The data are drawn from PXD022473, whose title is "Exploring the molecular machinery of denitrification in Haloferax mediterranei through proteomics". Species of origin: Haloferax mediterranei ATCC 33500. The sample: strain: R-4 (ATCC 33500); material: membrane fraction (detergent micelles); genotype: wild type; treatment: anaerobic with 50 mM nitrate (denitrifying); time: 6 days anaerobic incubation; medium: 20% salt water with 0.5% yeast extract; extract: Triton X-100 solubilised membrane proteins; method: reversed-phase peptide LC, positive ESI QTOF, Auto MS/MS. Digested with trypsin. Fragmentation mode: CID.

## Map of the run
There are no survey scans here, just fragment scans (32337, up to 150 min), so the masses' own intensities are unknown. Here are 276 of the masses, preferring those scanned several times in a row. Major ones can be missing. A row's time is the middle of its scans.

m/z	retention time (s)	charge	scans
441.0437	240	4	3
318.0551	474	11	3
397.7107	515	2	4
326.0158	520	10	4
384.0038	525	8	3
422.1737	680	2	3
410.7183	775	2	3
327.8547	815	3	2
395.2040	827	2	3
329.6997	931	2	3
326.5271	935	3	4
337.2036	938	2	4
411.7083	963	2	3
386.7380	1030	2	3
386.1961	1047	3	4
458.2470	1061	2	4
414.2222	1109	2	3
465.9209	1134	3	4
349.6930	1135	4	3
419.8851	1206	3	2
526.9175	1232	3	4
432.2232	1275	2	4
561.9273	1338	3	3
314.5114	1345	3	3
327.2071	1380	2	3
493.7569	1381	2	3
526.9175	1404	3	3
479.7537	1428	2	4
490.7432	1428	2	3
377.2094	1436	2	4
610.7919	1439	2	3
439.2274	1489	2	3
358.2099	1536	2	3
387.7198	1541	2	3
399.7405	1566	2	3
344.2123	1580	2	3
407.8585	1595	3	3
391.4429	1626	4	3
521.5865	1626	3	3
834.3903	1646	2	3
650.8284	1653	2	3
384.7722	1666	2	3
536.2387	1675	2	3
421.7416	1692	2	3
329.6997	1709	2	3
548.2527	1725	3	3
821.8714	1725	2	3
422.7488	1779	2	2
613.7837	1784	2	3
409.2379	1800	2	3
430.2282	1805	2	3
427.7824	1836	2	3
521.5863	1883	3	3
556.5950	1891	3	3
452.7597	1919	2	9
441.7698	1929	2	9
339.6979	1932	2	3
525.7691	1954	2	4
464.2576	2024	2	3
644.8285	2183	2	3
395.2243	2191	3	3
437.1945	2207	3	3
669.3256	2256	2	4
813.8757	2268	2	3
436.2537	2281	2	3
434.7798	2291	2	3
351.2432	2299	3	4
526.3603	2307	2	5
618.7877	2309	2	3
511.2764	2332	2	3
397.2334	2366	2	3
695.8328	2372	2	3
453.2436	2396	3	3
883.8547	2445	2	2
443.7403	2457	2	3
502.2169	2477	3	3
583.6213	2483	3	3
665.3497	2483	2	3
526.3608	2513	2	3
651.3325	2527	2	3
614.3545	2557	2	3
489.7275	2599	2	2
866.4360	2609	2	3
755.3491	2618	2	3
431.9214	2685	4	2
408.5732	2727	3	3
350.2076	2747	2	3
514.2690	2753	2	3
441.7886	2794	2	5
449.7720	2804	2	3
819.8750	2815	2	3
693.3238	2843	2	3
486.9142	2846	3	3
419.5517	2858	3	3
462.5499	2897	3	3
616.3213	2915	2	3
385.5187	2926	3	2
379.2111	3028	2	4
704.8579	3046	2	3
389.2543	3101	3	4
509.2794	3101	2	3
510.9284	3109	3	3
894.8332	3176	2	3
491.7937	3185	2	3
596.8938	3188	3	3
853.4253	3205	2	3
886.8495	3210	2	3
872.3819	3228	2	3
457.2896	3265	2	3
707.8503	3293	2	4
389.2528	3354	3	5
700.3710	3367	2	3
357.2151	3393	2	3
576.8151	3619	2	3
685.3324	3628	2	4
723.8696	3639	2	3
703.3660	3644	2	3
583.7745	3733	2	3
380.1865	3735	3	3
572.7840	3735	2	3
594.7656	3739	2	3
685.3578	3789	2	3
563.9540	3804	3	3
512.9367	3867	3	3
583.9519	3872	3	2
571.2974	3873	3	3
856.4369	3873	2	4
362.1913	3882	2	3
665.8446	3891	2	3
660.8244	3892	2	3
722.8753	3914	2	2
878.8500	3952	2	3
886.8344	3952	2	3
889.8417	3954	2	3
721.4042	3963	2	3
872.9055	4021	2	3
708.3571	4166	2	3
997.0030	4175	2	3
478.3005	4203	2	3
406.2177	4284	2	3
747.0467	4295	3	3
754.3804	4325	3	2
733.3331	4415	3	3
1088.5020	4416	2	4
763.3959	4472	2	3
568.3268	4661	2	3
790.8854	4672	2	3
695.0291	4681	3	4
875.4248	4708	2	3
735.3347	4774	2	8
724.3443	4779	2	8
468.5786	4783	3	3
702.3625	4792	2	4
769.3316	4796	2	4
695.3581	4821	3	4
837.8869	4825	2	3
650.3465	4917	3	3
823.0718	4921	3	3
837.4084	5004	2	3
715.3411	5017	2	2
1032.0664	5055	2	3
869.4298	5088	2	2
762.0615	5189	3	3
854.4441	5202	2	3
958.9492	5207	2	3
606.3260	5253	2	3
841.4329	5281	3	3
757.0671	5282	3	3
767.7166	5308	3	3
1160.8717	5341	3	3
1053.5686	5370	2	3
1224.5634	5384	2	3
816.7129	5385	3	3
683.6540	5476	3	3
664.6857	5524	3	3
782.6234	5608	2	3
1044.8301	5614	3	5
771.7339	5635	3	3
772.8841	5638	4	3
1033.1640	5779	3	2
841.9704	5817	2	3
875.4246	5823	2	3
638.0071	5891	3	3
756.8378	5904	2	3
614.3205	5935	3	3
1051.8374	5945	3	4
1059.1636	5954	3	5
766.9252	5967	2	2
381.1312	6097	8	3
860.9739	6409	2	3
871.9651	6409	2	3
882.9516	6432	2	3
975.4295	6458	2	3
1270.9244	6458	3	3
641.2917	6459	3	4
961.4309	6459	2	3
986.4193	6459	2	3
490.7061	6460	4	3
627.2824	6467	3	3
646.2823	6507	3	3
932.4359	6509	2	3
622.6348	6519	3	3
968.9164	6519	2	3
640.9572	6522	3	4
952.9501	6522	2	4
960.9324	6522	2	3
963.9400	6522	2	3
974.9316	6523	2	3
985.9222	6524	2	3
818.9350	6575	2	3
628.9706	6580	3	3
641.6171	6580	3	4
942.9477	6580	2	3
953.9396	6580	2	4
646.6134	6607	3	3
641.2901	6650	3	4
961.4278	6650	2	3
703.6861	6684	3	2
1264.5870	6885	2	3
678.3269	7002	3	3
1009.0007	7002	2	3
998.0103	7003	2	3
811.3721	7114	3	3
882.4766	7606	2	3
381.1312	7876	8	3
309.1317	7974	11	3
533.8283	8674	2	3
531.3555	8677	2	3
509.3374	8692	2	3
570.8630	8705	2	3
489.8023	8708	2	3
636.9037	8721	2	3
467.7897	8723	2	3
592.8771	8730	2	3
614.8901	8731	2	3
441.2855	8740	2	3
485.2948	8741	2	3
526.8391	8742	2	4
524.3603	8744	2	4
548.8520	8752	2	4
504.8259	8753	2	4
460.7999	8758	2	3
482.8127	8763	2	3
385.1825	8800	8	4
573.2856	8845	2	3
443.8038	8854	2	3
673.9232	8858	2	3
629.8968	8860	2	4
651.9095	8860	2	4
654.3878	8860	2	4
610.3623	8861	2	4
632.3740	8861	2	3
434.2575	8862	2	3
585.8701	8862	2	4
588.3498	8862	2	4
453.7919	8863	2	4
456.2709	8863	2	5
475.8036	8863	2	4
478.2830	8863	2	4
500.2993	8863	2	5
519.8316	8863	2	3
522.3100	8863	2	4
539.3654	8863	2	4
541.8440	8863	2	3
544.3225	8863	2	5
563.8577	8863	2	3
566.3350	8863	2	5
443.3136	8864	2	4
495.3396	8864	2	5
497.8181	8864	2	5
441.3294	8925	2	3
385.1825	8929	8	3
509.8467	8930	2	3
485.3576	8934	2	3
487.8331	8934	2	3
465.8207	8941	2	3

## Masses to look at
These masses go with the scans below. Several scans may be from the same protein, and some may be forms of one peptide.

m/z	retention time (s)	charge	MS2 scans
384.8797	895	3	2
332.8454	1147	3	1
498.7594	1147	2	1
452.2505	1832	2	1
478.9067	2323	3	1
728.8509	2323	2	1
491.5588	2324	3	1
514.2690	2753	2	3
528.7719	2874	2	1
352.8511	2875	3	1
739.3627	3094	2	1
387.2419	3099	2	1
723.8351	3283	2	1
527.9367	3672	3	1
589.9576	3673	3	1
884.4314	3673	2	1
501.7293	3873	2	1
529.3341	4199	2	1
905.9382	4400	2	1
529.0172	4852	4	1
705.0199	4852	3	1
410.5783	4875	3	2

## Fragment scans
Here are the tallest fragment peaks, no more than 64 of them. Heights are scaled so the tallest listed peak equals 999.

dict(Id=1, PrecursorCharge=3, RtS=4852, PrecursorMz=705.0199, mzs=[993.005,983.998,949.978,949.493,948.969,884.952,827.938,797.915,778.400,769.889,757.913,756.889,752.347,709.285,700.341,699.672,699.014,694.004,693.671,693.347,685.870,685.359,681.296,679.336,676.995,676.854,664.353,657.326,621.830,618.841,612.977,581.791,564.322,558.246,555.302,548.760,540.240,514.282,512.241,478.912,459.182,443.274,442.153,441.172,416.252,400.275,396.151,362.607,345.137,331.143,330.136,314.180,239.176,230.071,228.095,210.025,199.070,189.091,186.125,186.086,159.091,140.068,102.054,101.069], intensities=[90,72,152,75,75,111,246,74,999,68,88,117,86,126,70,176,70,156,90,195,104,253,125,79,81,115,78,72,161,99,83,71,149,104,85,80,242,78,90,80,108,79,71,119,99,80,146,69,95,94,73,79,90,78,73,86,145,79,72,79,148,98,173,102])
Identified fragments: 778.400 y12 2+ | 685.359 y11 2+ | 827.938 y13 2+ | 540.240 b6-H2O | 102.054 a1 | 159.091 immonium W | 199.070 b2-H2O | 441.172 b5-H2O | 676.854 y11-NH3 2+ | 884.952 y14 2+ | 459.182 b5 | 558.246 b6 | 101.069 immonium Q | 345.137 b4 | 555.302 y9-NH3 2+ | 186.086 internal AN | 189.091 a2 | 443.274 y3 | 514.282 y8 2+ | 948.969 y16 2+ | 330.136 internal SGAN | 983.998 y17-NH3 2+ | 442.153 b5-NH3 | 699.014 precursor-H2O 3+ | 769.889 y12-NH3 2+
Best candidate: ESGANVWQDVADRLEK[Carbamyl]PR, probability 30%

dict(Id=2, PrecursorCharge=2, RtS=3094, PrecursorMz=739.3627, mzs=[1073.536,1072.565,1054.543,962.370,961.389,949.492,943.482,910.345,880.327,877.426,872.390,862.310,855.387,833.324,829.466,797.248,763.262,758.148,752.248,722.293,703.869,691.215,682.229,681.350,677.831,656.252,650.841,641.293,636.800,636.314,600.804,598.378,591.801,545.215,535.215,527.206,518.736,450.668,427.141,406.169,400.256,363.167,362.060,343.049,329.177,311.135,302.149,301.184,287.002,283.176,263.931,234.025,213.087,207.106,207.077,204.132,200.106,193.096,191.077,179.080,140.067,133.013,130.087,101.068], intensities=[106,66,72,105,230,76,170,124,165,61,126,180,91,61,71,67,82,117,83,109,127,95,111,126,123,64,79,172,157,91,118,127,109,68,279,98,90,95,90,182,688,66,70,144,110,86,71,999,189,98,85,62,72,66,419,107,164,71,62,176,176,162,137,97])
Identified fragments: 301.184 y3 | 400.256 y4 | 207.077 b1 | 535.215 b4 | 961.389 b8-H2O | 406.169 b3 | 862.310 b7-H2O | 179.080 a1 | 880.327 b7 | 130.087 y1-NH3 | 598.378 y6 | 600.804 y11 2+ | 591.801 y11-H2O 2+ | 204.132 y2 | 962.370 b8-NH3 | 283.176 y3-H2O | 636.314 y12 2+ | 1054.543 y10-H2O | 1072.565 y10
Best candidate: [Carbamyl]-YAQEDETVVVPGK, probability 90%

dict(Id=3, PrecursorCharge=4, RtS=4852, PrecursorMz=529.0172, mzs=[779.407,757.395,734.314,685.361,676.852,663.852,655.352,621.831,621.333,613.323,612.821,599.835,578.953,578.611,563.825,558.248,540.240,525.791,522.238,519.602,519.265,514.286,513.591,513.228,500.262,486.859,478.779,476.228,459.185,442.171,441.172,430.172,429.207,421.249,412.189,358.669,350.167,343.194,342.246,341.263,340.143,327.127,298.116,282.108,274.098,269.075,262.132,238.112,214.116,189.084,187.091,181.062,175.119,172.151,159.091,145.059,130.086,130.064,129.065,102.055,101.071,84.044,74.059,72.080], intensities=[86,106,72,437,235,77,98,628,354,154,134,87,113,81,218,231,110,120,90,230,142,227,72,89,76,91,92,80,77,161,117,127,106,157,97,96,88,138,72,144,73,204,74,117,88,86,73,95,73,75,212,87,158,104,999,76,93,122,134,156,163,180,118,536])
Identified fragments: 159.091 immonium W | 72.080 immonium V | 685.361 y11 2+ | 621.333 y10 2+ | 676.852 y11-NH3 2+ | 558.248 b6 | 519.602 y12 3+ M+1 | 514.286 y8 2+ | 563.825 y9 2+ | 327.127 b4-H2O | 84.044 immonium E-H2O | 101.071 immonium Q | 175.119 y1 | 421.249 y6 2+ | 102.055 a1 | 613.323 y10-NH3 2+ M+1 | 519.265 y12 3+ | 343.194 y8 3+ | 129.065 internal GA | 612.821 y10-NH3 2+ | 430.172 internal WQD | 441.172 b5-H2O | 540.240 b6-H2O | 274.098 b3 | 459.185 b5 | 145.059 internal SG | 189.084 a2
Best candidate: ESGANVWQDVADRLEK[Carbamyl]PR, probability 80%

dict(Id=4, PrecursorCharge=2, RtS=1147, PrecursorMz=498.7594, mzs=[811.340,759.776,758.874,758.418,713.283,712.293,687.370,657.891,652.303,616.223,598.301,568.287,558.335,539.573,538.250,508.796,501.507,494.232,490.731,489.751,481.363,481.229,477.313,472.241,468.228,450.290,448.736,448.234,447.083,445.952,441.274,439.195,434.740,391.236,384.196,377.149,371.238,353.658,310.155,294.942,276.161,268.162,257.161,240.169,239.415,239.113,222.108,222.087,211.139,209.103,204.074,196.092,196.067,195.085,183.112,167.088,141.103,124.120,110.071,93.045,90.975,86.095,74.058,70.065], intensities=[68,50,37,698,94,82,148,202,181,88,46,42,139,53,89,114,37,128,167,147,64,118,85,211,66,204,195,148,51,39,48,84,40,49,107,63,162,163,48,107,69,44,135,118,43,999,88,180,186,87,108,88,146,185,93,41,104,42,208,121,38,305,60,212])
Identified fragments: 239.113 b2 | 758.418 y7 | 86.095 immonium L/I | 110.071 immonium H | 652.303 b6 | 448.234 y8 2+ | 687.370 y6 | 489.751 precursor-H2O 2+ | 558.335 y5 | 439.195 b4 | 310.155 b3
Best candidate: THAEVNLGR, probability 90%

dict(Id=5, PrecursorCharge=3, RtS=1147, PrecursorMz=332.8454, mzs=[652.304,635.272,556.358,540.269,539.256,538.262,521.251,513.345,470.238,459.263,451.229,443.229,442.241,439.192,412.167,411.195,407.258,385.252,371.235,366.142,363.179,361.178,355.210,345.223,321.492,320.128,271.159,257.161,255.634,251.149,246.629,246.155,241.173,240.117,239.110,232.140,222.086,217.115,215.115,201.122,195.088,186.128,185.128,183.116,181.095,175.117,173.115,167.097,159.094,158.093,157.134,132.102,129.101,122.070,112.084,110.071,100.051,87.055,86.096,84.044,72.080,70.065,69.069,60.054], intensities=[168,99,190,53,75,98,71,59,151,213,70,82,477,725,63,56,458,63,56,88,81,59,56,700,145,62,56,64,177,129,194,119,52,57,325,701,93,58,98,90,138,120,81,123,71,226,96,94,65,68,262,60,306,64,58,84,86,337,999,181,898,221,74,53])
The same neutral mass as scan 4, in a different charge state and at about the same time. The peaks in common include that scan's b2, b4 and b6.
Identified fragments: 86.096 immonium L/I | 72.080 immonium V | 439.192 b4 | 232.140 y2 | 345.223 y3 | 442.241 y4-NH3 | 87.055 immonium N | 239.110 b2 | 175.117 y1 | 459.263 y4 | 84.044 immonium E-H2O | 652.304 b6 | 635.272 b6-NH3 | 215.115 y2-NH3 | 538.262 b5 | 173.115 y3 2+ | 110.071 immonium H | 158.093 y1-NH3 | 411.195 a4 | 271.159 y5-NH3 2+
Best candidate: THAEVNLGR, probability 99%

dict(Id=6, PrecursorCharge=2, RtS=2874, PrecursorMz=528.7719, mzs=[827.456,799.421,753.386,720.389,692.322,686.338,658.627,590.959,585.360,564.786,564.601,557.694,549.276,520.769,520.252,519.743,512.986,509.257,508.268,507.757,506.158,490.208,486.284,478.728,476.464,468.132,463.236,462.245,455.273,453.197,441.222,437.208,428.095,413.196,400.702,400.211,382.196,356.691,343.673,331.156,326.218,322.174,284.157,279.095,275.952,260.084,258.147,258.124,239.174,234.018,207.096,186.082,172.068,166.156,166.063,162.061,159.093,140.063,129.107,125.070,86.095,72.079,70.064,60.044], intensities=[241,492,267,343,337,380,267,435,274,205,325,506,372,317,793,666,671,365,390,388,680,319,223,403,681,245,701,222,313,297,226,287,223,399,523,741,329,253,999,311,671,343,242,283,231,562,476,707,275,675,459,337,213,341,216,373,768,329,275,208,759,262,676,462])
Identified fragments: 343.673 y5 2+ | 520.252 precursor-NH3 2+ | 159.093 immonium W | 86.095 immonium L/I | 400.211 y6 2+ | 258.124 b2 | 799.421 y6 | 60.044 immonium S | 508.268 b4 | 686.338 y5 | 549.276 y4 | 462.245 y3
Best candidate: WAIHSTWR, probability 98%

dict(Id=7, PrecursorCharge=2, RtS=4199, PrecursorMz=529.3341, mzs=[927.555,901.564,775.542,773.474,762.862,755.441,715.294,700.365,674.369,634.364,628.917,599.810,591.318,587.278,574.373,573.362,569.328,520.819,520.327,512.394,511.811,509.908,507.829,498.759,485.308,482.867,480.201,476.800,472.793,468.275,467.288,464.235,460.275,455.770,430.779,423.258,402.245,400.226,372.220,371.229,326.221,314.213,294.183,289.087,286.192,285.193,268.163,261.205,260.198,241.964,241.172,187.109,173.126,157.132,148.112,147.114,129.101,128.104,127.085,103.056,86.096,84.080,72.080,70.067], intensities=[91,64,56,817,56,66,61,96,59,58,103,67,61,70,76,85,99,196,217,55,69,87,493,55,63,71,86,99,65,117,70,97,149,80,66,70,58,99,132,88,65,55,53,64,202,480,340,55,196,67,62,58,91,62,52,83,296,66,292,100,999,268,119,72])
Identified fragments: 86.096 immonium L/I | 773.474 y7 | 285.193 b2 | 268.163 b2-NH3 | 129.101 y1-H2O | 84.080 immonium K-NH3 | 520.327 precursor-H2O 2+ | 260.198 y2 | 520.819 precursor-NH3 2+ | 460.275 y4 | 372.220 b3 | 468.275 b4-NH3 | 927.555 y8-NH3 | 371.229 y3-H2O | 573.362 y5 | 147.114 y1 | 472.793 y8 2+ | 485.308 b4
Best candidate: LK[Carbamyl]SLIAELK, probability 90%

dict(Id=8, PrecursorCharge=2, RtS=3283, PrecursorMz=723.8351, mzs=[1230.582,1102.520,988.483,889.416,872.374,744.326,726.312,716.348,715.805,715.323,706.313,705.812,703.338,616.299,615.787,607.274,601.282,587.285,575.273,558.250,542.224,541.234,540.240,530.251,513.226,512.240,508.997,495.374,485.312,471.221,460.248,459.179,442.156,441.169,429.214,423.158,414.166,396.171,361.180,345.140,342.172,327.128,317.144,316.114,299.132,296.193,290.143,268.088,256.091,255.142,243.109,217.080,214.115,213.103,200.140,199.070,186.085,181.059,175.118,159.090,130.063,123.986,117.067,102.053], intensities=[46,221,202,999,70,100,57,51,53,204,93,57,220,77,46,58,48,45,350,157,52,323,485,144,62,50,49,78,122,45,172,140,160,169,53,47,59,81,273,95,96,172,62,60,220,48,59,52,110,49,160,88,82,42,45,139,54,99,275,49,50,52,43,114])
Identified fragments: 889.416 y7 | 540.240 b6-H2O | 575.273 y5 | 541.234 b6-NH3 | 175.118 y1 | 361.180 y3 | 1102.520 y9 | 703.338 y6 | 715.323 precursor-NH3 2+ | 988.483 y8 | 460.248 y4 | 327.128 b4-H2O | 441.169 b5-H2O | 243.109 internal GAN | 442.156 b5-NH3 | 558.250 b6 | 530.251 a6 | 459.179 b5 | 199.070 b2-H2O | 102.053 a1 | 256.091 b3-H2O | 744.326 b7 | 342.172 internal GANV | 345.140 b4 | 217.080 b2 | 872.374 b8 | 317.144 a4 | 290.143 y2 | 607.274 y11-NH3 2+ | 726.312 b7-H2O | 186.085 internal AN | 159.090 immonium W | 1230.582 y11 | 615.787 y11 2+ | 587.285 y10 2+
Best candidate: ESGANVWQDVADR, probability 99%

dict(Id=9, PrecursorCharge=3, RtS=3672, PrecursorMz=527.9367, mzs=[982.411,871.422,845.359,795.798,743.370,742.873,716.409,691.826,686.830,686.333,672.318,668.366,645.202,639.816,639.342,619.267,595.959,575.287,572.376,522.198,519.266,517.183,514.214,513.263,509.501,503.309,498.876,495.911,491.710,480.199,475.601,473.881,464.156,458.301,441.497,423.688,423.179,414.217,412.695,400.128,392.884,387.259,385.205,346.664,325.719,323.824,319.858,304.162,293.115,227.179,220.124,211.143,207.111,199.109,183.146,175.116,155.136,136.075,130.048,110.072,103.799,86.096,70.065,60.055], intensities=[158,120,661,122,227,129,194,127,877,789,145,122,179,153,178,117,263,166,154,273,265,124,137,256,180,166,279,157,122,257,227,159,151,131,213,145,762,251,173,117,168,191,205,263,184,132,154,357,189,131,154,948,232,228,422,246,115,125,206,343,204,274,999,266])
Identified fragments: 70.065 immonium P | 211.143 b2 | 686.830 y11 2+ M+1 | 686.333 y11 2+ | 423.179 y7 2+ | 845.359 y7 | 183.146 a2 | 304.162 y2 | 110.072 immonium H | 86.096 immonium L/I | 175.116 y1 | 743.370 y12 2+ M+1 | 575.287 b10 2+ | 982.411 y8 | 639.816 b11 2+ | 742.873 y12 2+ | 136.075 immonium Y | 491.710 y8 2+ | 619.267 y5
Best candidate: PLLYLHPEDAEER, probability 99%

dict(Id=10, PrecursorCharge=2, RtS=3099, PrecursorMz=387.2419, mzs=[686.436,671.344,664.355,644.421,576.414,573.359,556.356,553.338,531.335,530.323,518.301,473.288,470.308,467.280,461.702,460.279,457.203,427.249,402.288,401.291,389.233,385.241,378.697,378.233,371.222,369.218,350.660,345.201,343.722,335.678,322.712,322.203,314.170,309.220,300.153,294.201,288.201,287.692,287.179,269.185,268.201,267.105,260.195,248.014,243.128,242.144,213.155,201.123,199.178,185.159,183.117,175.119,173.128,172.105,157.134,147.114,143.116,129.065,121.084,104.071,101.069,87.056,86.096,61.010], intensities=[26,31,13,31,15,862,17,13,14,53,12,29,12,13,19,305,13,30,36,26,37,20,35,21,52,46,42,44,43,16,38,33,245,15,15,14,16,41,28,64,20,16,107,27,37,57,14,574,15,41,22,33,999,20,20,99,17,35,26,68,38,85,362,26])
Against scan 7, the neutral mass is about 284.18 Da lighter. Recurring here: scan 7's y1, y2, y4 and y5. Moved by the same mass: that scan's b4 to 201.123 (b2 here).
Identified fragments: 173.128 a2 | 573.359 y5 | 201.123 b2 | 86.096 immonium L/I | 460.279 y4 | 314.170 internal IAE | 260.195 y2 | 147.114 y1 | 371.222 y3-H2O | 343.722 y6 2+ | 389.233 y3 | 427.249 internal LIAE | 287.179 y5 2+ | 686.436 y6 | 378.233 precursor-H2O 2+ | 385.241 b4
Best candidate: SLIAELK, probability 99%

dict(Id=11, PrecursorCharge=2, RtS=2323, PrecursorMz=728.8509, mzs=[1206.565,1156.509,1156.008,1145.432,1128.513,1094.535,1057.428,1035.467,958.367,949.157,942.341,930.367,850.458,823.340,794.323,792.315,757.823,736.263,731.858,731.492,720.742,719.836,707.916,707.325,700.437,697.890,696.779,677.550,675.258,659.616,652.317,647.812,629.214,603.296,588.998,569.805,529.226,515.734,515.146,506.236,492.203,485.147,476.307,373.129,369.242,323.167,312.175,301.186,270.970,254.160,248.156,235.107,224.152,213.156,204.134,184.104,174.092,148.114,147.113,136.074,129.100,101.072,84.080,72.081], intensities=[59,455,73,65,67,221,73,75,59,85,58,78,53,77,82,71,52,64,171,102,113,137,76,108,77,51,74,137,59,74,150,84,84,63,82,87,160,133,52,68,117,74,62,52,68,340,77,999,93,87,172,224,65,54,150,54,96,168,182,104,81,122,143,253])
Identified fragments: 301.186 y3 | 1156.509 b10 | 72.081 immonium V | 235.107 b2 | 1094.535 y10 | 147.113 y1 | 204.134 y2 | 84.080 immonium K-NH3 | 719.836 precursor-H2O 2+ | 101.072 immonium Q | 492.203 b4 | 136.074 immonium Y | 629.214 b5 | 1057.428 b9 | 1128.513 a10 | 958.367 b8
Best candidate: YAQEDETVVVPGK and a sodium ion in place of a proton (+21.982 Da), position not fixed by the fragments, probability 90%

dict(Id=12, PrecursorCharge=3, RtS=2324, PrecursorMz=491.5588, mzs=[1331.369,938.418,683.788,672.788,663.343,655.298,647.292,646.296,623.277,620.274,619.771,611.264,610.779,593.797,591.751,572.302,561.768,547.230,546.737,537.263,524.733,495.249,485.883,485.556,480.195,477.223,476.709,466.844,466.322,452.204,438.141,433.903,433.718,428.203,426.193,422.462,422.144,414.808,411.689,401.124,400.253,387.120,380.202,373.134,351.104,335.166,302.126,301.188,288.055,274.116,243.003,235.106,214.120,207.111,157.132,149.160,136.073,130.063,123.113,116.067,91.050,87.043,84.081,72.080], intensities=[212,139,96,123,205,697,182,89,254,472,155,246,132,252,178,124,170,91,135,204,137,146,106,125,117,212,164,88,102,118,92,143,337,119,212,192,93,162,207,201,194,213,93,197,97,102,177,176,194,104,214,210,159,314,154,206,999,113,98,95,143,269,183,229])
Identified fragments: none made
Best candidate: none found

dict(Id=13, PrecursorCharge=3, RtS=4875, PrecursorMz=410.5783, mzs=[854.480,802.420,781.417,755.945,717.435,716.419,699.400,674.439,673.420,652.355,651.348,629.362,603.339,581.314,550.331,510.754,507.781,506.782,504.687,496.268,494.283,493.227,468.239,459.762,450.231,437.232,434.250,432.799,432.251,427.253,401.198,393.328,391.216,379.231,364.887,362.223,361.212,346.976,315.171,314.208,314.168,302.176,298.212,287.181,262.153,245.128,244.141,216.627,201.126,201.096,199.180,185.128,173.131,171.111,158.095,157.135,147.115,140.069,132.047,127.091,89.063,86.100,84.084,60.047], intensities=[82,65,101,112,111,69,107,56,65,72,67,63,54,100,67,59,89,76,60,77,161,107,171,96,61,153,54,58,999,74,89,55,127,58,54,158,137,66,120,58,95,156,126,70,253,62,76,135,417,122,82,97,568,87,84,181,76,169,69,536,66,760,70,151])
Identified fragments: 432.251 y4 | 173.131 a2 | 201.126 b2 | 262.153 y2 | 302.176 y5 2+ | 298.212 internal LIA | 314.168 internal IAE | 158.095 y1-NH3 | 496.268 b5-H2O | 244.141 y2-H2O | 427.253 internal LIAE | 245.128 y2-NH3 | 314.208 b3
Best candidate: SLIAELK[Carbamyl]AVSR, probability 90%

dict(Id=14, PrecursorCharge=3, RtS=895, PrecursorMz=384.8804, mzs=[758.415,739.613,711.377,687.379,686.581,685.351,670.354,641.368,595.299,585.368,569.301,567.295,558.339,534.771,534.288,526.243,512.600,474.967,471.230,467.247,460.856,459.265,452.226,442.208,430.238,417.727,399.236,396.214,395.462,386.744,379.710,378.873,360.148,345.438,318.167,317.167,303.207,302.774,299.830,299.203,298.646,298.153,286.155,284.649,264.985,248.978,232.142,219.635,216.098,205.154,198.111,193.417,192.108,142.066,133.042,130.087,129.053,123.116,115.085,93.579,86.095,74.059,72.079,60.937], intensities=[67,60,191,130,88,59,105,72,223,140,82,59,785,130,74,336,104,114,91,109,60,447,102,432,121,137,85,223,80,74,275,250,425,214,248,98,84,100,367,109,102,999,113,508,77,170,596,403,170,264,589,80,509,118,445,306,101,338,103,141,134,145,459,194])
Relative to scan 5, this peptide measures about 156.11 Da heavier. Recurring here: scan 5's y2 and y4. Moved by the same mass: scan 5's b4 to 595.299 (b5 here).
Identified fragments: 298.153 b5 2+ | 558.339 y5 | 232.142 y2 | 198.111 b3 2+ | 72.079 immonium V | 459.265 y4 | 379.710 y7 2+ | 378.873 precursor-H2O 3+ | 595.299 b5 | 74.059 immonium T | 86.095 immonium L/I | 687.379 y6 | 670.354 y6-NH3 | 758.415 y7
Best candidate: RTHAEVNLGR, probability 99%

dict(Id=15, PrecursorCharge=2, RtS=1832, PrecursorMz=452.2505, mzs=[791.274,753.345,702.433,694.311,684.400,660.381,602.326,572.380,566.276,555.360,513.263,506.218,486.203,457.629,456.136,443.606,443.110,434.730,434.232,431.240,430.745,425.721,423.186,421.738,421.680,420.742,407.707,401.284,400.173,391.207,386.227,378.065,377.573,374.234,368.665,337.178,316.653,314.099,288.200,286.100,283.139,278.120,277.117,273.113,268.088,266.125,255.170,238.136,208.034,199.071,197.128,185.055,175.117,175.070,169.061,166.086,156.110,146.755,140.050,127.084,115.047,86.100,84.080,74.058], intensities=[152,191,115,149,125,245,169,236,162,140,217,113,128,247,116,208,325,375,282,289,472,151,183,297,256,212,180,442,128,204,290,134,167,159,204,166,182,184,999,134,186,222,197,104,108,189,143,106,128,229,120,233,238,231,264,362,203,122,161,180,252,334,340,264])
Identified fragments: 288.200 y2 | 401.284 y3 | 386.227 y6-NH3 2+ | 175.117 y1 | 572.380 y4 | 185.055 b2-H2O | 175.070 a2 | 314.099 b3-H2O | 555.360 y4-NH3 | 684.400 y5-NH3
Best candidate: DSEK[Carbamyl]LLR, probability 90%

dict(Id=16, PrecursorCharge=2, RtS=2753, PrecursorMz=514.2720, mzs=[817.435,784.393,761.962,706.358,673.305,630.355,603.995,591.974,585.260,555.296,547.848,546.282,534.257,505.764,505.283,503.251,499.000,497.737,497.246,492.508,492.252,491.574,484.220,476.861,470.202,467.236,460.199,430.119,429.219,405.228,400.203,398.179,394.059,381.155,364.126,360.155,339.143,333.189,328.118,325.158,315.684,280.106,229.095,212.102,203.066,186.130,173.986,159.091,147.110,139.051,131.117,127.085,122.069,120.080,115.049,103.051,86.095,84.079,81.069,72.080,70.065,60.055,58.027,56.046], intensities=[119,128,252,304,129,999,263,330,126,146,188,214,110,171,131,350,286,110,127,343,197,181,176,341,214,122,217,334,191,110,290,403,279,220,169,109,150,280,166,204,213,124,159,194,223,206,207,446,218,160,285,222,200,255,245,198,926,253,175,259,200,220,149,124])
Identified fragments: 630.355 y6 | 159.091 immonium W | 398.179 b3 | 400.203 y7-NH3 2+ | 333.189 y3 | 72.080 immonium V | 381.155 b3-NH3 | 315.684 y6 2+ | 70.065 immonium P | 212.102 b2 | 505.764 precursor-NH3 2+
Best candidate: NPWPTVTGR, probability 90%

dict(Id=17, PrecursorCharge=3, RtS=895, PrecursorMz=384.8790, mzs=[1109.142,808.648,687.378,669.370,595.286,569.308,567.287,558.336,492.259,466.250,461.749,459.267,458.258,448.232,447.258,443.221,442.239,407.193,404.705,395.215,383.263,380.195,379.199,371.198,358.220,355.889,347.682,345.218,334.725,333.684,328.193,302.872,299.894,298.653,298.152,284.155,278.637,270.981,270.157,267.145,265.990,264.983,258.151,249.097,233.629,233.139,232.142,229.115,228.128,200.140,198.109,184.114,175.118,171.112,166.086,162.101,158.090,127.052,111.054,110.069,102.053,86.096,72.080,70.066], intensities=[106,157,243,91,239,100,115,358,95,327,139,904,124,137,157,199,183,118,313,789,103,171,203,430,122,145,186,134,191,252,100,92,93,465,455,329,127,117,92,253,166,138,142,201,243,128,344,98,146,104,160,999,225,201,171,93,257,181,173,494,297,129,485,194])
Same precursor as scan 14 and at about the same time. Recurring here: scan 14's b3 2+, b5, b5 2+, y2, y4, y5 and y6.
Identified fragments: 459.267 y4 | 395.215 b3 | 110.069 immonium H | 72.080 immonium V | 298.152 b5 2+ | 371.198 y7-NH3 2+ | 558.336 y5 | 232.142 y2 | 466.250 b4 | 404.705 b7 2+ | 102.053 immonium E | 158.090 y1-NH3 | 687.378 y6 | 233.629 b4 2+ | 595.286 b5 | 175.118 y1 | 379.199 precursor-NH3 3+ | 171.112 internal LG | 347.682 b6 2+ | 442.239 y4-NH3 | 198.109 b3 2+ | 258.151 b2 | 448.232 y8 2+ | 345.218 y3 | 86.096 immonium L/I | 328.193 y3-NH3 | 229.115 internal EV | 669.370 y6-H2O
Best candidate: RTHAEVNLGR, probability 99%

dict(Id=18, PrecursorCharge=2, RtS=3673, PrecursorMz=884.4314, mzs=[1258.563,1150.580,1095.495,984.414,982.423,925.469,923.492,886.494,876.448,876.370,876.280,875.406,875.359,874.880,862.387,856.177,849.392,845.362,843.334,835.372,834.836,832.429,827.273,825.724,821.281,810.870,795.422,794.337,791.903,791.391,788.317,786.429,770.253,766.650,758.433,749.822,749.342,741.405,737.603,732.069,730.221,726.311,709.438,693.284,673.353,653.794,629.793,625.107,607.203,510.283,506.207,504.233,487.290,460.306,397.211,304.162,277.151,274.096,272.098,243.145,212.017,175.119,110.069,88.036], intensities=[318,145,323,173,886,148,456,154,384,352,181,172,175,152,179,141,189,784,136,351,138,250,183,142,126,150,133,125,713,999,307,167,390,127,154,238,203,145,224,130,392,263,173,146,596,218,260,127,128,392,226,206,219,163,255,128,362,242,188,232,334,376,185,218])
Compared with scan 9, this peptide measures about 186.06 Da heavier. Recurring here: that scan's y1, y2, y7 and y8. Moved by the same mass: scan 9's b2 to 397.211 (b4 here).
Identified fragments: 791.391 y13 2+ | 982.423 y8 | 845.362 y7 | 673.353 b6 | 923.492 b8 | 510.283 b5 | 175.119 y1 | 1095.495 y9 | 1258.563 y10 | 629.793 y10 2+ | 397.211 b4 | 487.290 internal PLLY | 504.233 y4 | 110.069 immonium H | 786.429 b7 | 304.162 y2
Best candidate: GEPLLYLHPEDAEER, probability 99%

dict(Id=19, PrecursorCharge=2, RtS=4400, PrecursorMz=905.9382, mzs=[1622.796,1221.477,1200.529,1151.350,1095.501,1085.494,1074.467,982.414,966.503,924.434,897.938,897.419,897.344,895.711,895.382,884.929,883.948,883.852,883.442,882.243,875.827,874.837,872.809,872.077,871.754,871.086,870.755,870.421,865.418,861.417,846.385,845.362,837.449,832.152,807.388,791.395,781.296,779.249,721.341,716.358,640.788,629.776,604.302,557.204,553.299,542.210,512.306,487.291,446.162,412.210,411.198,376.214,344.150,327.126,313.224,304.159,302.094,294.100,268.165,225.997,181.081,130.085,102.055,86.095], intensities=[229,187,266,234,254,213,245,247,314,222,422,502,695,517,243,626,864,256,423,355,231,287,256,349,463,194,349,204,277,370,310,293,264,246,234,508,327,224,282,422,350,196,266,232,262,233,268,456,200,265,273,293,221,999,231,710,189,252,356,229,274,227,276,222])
Compared with scan 18, this peptide measures about 43.01 Da heavier. The peaks in common include scan 18's y2, y7, y8, y9 and y13 2+. Moved by the same mass: scan 18's b5 to 553.299, b6 to 716.358, b8 to 966.503.
Identified fragments: 327.126 b3 | 304.159 y2 | 791.395 y13 2+ | 897.419 precursor-NH3 2+ | 487.291 internal PLLY | 716.358 b6 | 966.503 b8 | 845.362 y7 | 102.055 immonium E | 553.299 b5 | 1095.501 y9 | 982.414 y8 | 542.210 internal PEDAE | 86.095 immonium L/I
Best candidate: [Carbamyl]-GEPLLYLHPEDAEER, probability 85%

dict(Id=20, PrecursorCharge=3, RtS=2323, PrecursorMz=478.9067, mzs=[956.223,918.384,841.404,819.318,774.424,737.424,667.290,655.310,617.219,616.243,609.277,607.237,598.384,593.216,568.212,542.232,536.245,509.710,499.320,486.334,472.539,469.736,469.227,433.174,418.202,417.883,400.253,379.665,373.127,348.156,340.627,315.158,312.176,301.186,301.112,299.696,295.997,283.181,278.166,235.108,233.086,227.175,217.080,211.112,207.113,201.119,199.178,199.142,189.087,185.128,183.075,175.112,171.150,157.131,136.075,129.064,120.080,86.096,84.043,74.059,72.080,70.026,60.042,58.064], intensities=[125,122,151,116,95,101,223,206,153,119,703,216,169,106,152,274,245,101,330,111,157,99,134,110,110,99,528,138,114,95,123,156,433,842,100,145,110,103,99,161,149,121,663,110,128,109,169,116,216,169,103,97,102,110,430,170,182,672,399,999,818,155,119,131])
Against scan 11, this peptide measures about 21.99 Da lighter. Shared peaks include that scan's b2 and y3. Shifted by that mass: that scan's b5 to 607.237.
Identified fragments: 74.059 y1 2+ | 301.186 y3 | 72.080 immonium V | 400.253 y4 | 136.075 immonium Y | 84.043 immonium E-H2O | 499.320 y5 | 607.237 b5 | 598.384 y6 | 235.108 b2 | 299.696 y6 2+ | 207.113 a2 | 918.384 b8-H2O | 819.318 b7-H2O
Best candidate: YAQEDETVVVPGK, probability 99%

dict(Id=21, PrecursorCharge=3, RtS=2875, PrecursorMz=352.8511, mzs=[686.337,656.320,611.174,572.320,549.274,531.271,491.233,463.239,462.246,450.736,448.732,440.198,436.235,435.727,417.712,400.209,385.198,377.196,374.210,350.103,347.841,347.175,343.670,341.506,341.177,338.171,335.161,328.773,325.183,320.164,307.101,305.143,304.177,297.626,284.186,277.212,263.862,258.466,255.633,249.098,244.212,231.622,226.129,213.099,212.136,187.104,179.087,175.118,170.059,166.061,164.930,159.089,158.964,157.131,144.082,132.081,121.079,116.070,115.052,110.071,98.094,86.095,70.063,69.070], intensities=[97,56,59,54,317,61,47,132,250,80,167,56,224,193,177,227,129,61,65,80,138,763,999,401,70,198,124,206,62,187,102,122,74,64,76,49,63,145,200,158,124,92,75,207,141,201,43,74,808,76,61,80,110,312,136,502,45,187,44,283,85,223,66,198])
Same neutral mass as scan 6, at another charge and at about the same time. The peaks in common include that scan's y3, y4, y5, y5 2+ and y6 2+.
Identified fragments: 343.670 y5 2+ | 347.175 precursor-NH3 3+ | 549.274 y4 | 110.071 immonium H | 462.246 y3 | 400.209 y6 2+ | 86.095 immonium L/I | 435.727 y7 2+ | 335.161 y5-NH3 2+ | 686.337 y5 | 231.622 y3 2+ | 159.089 immonium W | 175.118 y1 | 531.271 y4-H2O
Best candidate: WAIHSTWR, probability 99%

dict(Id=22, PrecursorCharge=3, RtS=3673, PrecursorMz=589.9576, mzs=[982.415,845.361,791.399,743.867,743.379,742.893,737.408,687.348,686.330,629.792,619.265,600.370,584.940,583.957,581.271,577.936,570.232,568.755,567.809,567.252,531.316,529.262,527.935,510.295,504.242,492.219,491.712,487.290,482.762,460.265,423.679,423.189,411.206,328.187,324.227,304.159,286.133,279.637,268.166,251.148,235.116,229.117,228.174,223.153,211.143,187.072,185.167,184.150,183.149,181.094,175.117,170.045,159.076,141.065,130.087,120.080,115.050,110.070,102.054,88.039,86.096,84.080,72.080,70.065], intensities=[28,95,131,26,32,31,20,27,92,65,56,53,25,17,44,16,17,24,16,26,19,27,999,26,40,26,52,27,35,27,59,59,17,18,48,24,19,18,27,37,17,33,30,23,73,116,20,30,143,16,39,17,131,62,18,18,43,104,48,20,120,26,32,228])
Same neutral mass as scan 18, in a different charge state and at about the same time. The peaks in common include that scan's b5, y1, y2, y4, y7, y8, y10 2+ and y13 2+.
Identified fragments: 527.935 y13 3+ | 70.065 immonium P | 159.076 a2 | 791.399 y13 2+ | 86.096 immonium L/I | 187.072 b2 | 110.070 immonium H | 845.361 y7 | 686.330 y11 2+ | 629.792 y10 2+ | 423.189 y7 2+ | 619.265 y5 | 491.712 y8 2+ | 324.227 internal PLL | 102.054 immonium E | 504.242 y4 | 175.117 y1 | 982.415 y8 | 487.290 internal PLLY | 510.295 b5 | 304.159 y2 | 88.039 immonium D | 583.957 precursor-H2O 3+
Best candidate: GEPLLYLHPEDAEER, probability 99%

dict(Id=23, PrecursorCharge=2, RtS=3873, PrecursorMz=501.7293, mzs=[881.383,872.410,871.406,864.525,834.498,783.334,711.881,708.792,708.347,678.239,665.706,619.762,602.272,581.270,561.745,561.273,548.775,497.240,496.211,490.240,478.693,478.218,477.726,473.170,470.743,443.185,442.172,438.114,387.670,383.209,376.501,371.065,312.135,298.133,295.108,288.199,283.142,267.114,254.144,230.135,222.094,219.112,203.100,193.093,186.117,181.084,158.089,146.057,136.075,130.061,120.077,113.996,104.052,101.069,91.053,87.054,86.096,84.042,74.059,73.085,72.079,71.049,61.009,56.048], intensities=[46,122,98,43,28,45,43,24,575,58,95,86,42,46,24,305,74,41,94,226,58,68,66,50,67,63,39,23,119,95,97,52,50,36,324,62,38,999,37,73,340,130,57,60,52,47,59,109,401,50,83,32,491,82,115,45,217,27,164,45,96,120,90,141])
Identified fragments: 267.114 a2 | 708.347 y5 | 104.052 immonium M | 136.075 immonium Y | 295.108 b2 | 561.273 y4 | 490.240 y3 | 219.112 internal FA | 871.406 y6 | 158.089 y1-NH3 | 442.172 b3
Best candidate: MYFAWER, probability 80%

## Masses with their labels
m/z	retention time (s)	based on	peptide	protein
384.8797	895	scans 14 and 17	RTHAEVNLGR	rpl18A
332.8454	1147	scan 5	THAEVNLGR	rpl18A
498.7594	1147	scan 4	THAEVNLGR	rpl18A
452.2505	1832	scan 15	DSEK[Carbamyl]LLR	narG
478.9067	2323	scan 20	YAQEDETVVVPGK	rpl18A
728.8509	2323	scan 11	YAQEDETVVVPGK and a sodium ion in place of a proton (+21.982 Da), position not fixed by the fragments	rpl18A
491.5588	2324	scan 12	unknown	-
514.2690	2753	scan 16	NPWPTVTGR	narG
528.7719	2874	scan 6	WAIHSTWR	narG
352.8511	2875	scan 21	WAIHSTWR	narG
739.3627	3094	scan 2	[Carbamyl]-YAQEDETVVVPGK	rpl18A
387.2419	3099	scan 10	SLIAELK	rpl18A
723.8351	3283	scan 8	ESGANVWQDVADR	rpl18A
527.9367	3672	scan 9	PLLYLHPEDAEER	narG
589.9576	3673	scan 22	GEPLLYLHPEDAEER	narG
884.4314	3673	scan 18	GEPLLYLHPEDAEER	narG
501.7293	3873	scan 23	MYFAWER (uncertain)	narG, if the peptide is right
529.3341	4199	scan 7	LK[Carbamyl]SLIAELK	rpl18A
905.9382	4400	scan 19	[Carbamyl]-GEPLLYLHPEDAEER	narG
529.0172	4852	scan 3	ESGANVWQDVADRLEK[Carbamyl]PR (uncertain)	rpl18A, if the peptide is right
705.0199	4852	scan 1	ESGANVWQDVADRLEK[Carbamyl]PR (only a guess)	rpl18A, if the peptide is right
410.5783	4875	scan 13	SLIAELK[Carbamyl]AVSR	rpl18A

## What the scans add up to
- Scans 2, 4, 5, 7, 8, 10, 11, 13, 14, 17 and 20: 7 peptides of Large ribosomal subunit protein eL18 (rpl18A, I3R8A5). These scans cover residues 8-33, 39-48 and 52-64 of its 116 residues. Scans 1 and 3 may belong here too.
- Scans 6, 9, 15, 16, 18, 19, 21 and 22: 5 peptides of Respiratory nitrate reductase subunit alpha (narG, I3R9M9). These scans cover residues 801-809, 851-865 and 869-883 of its 984 residues. Scan 23 may belong here too.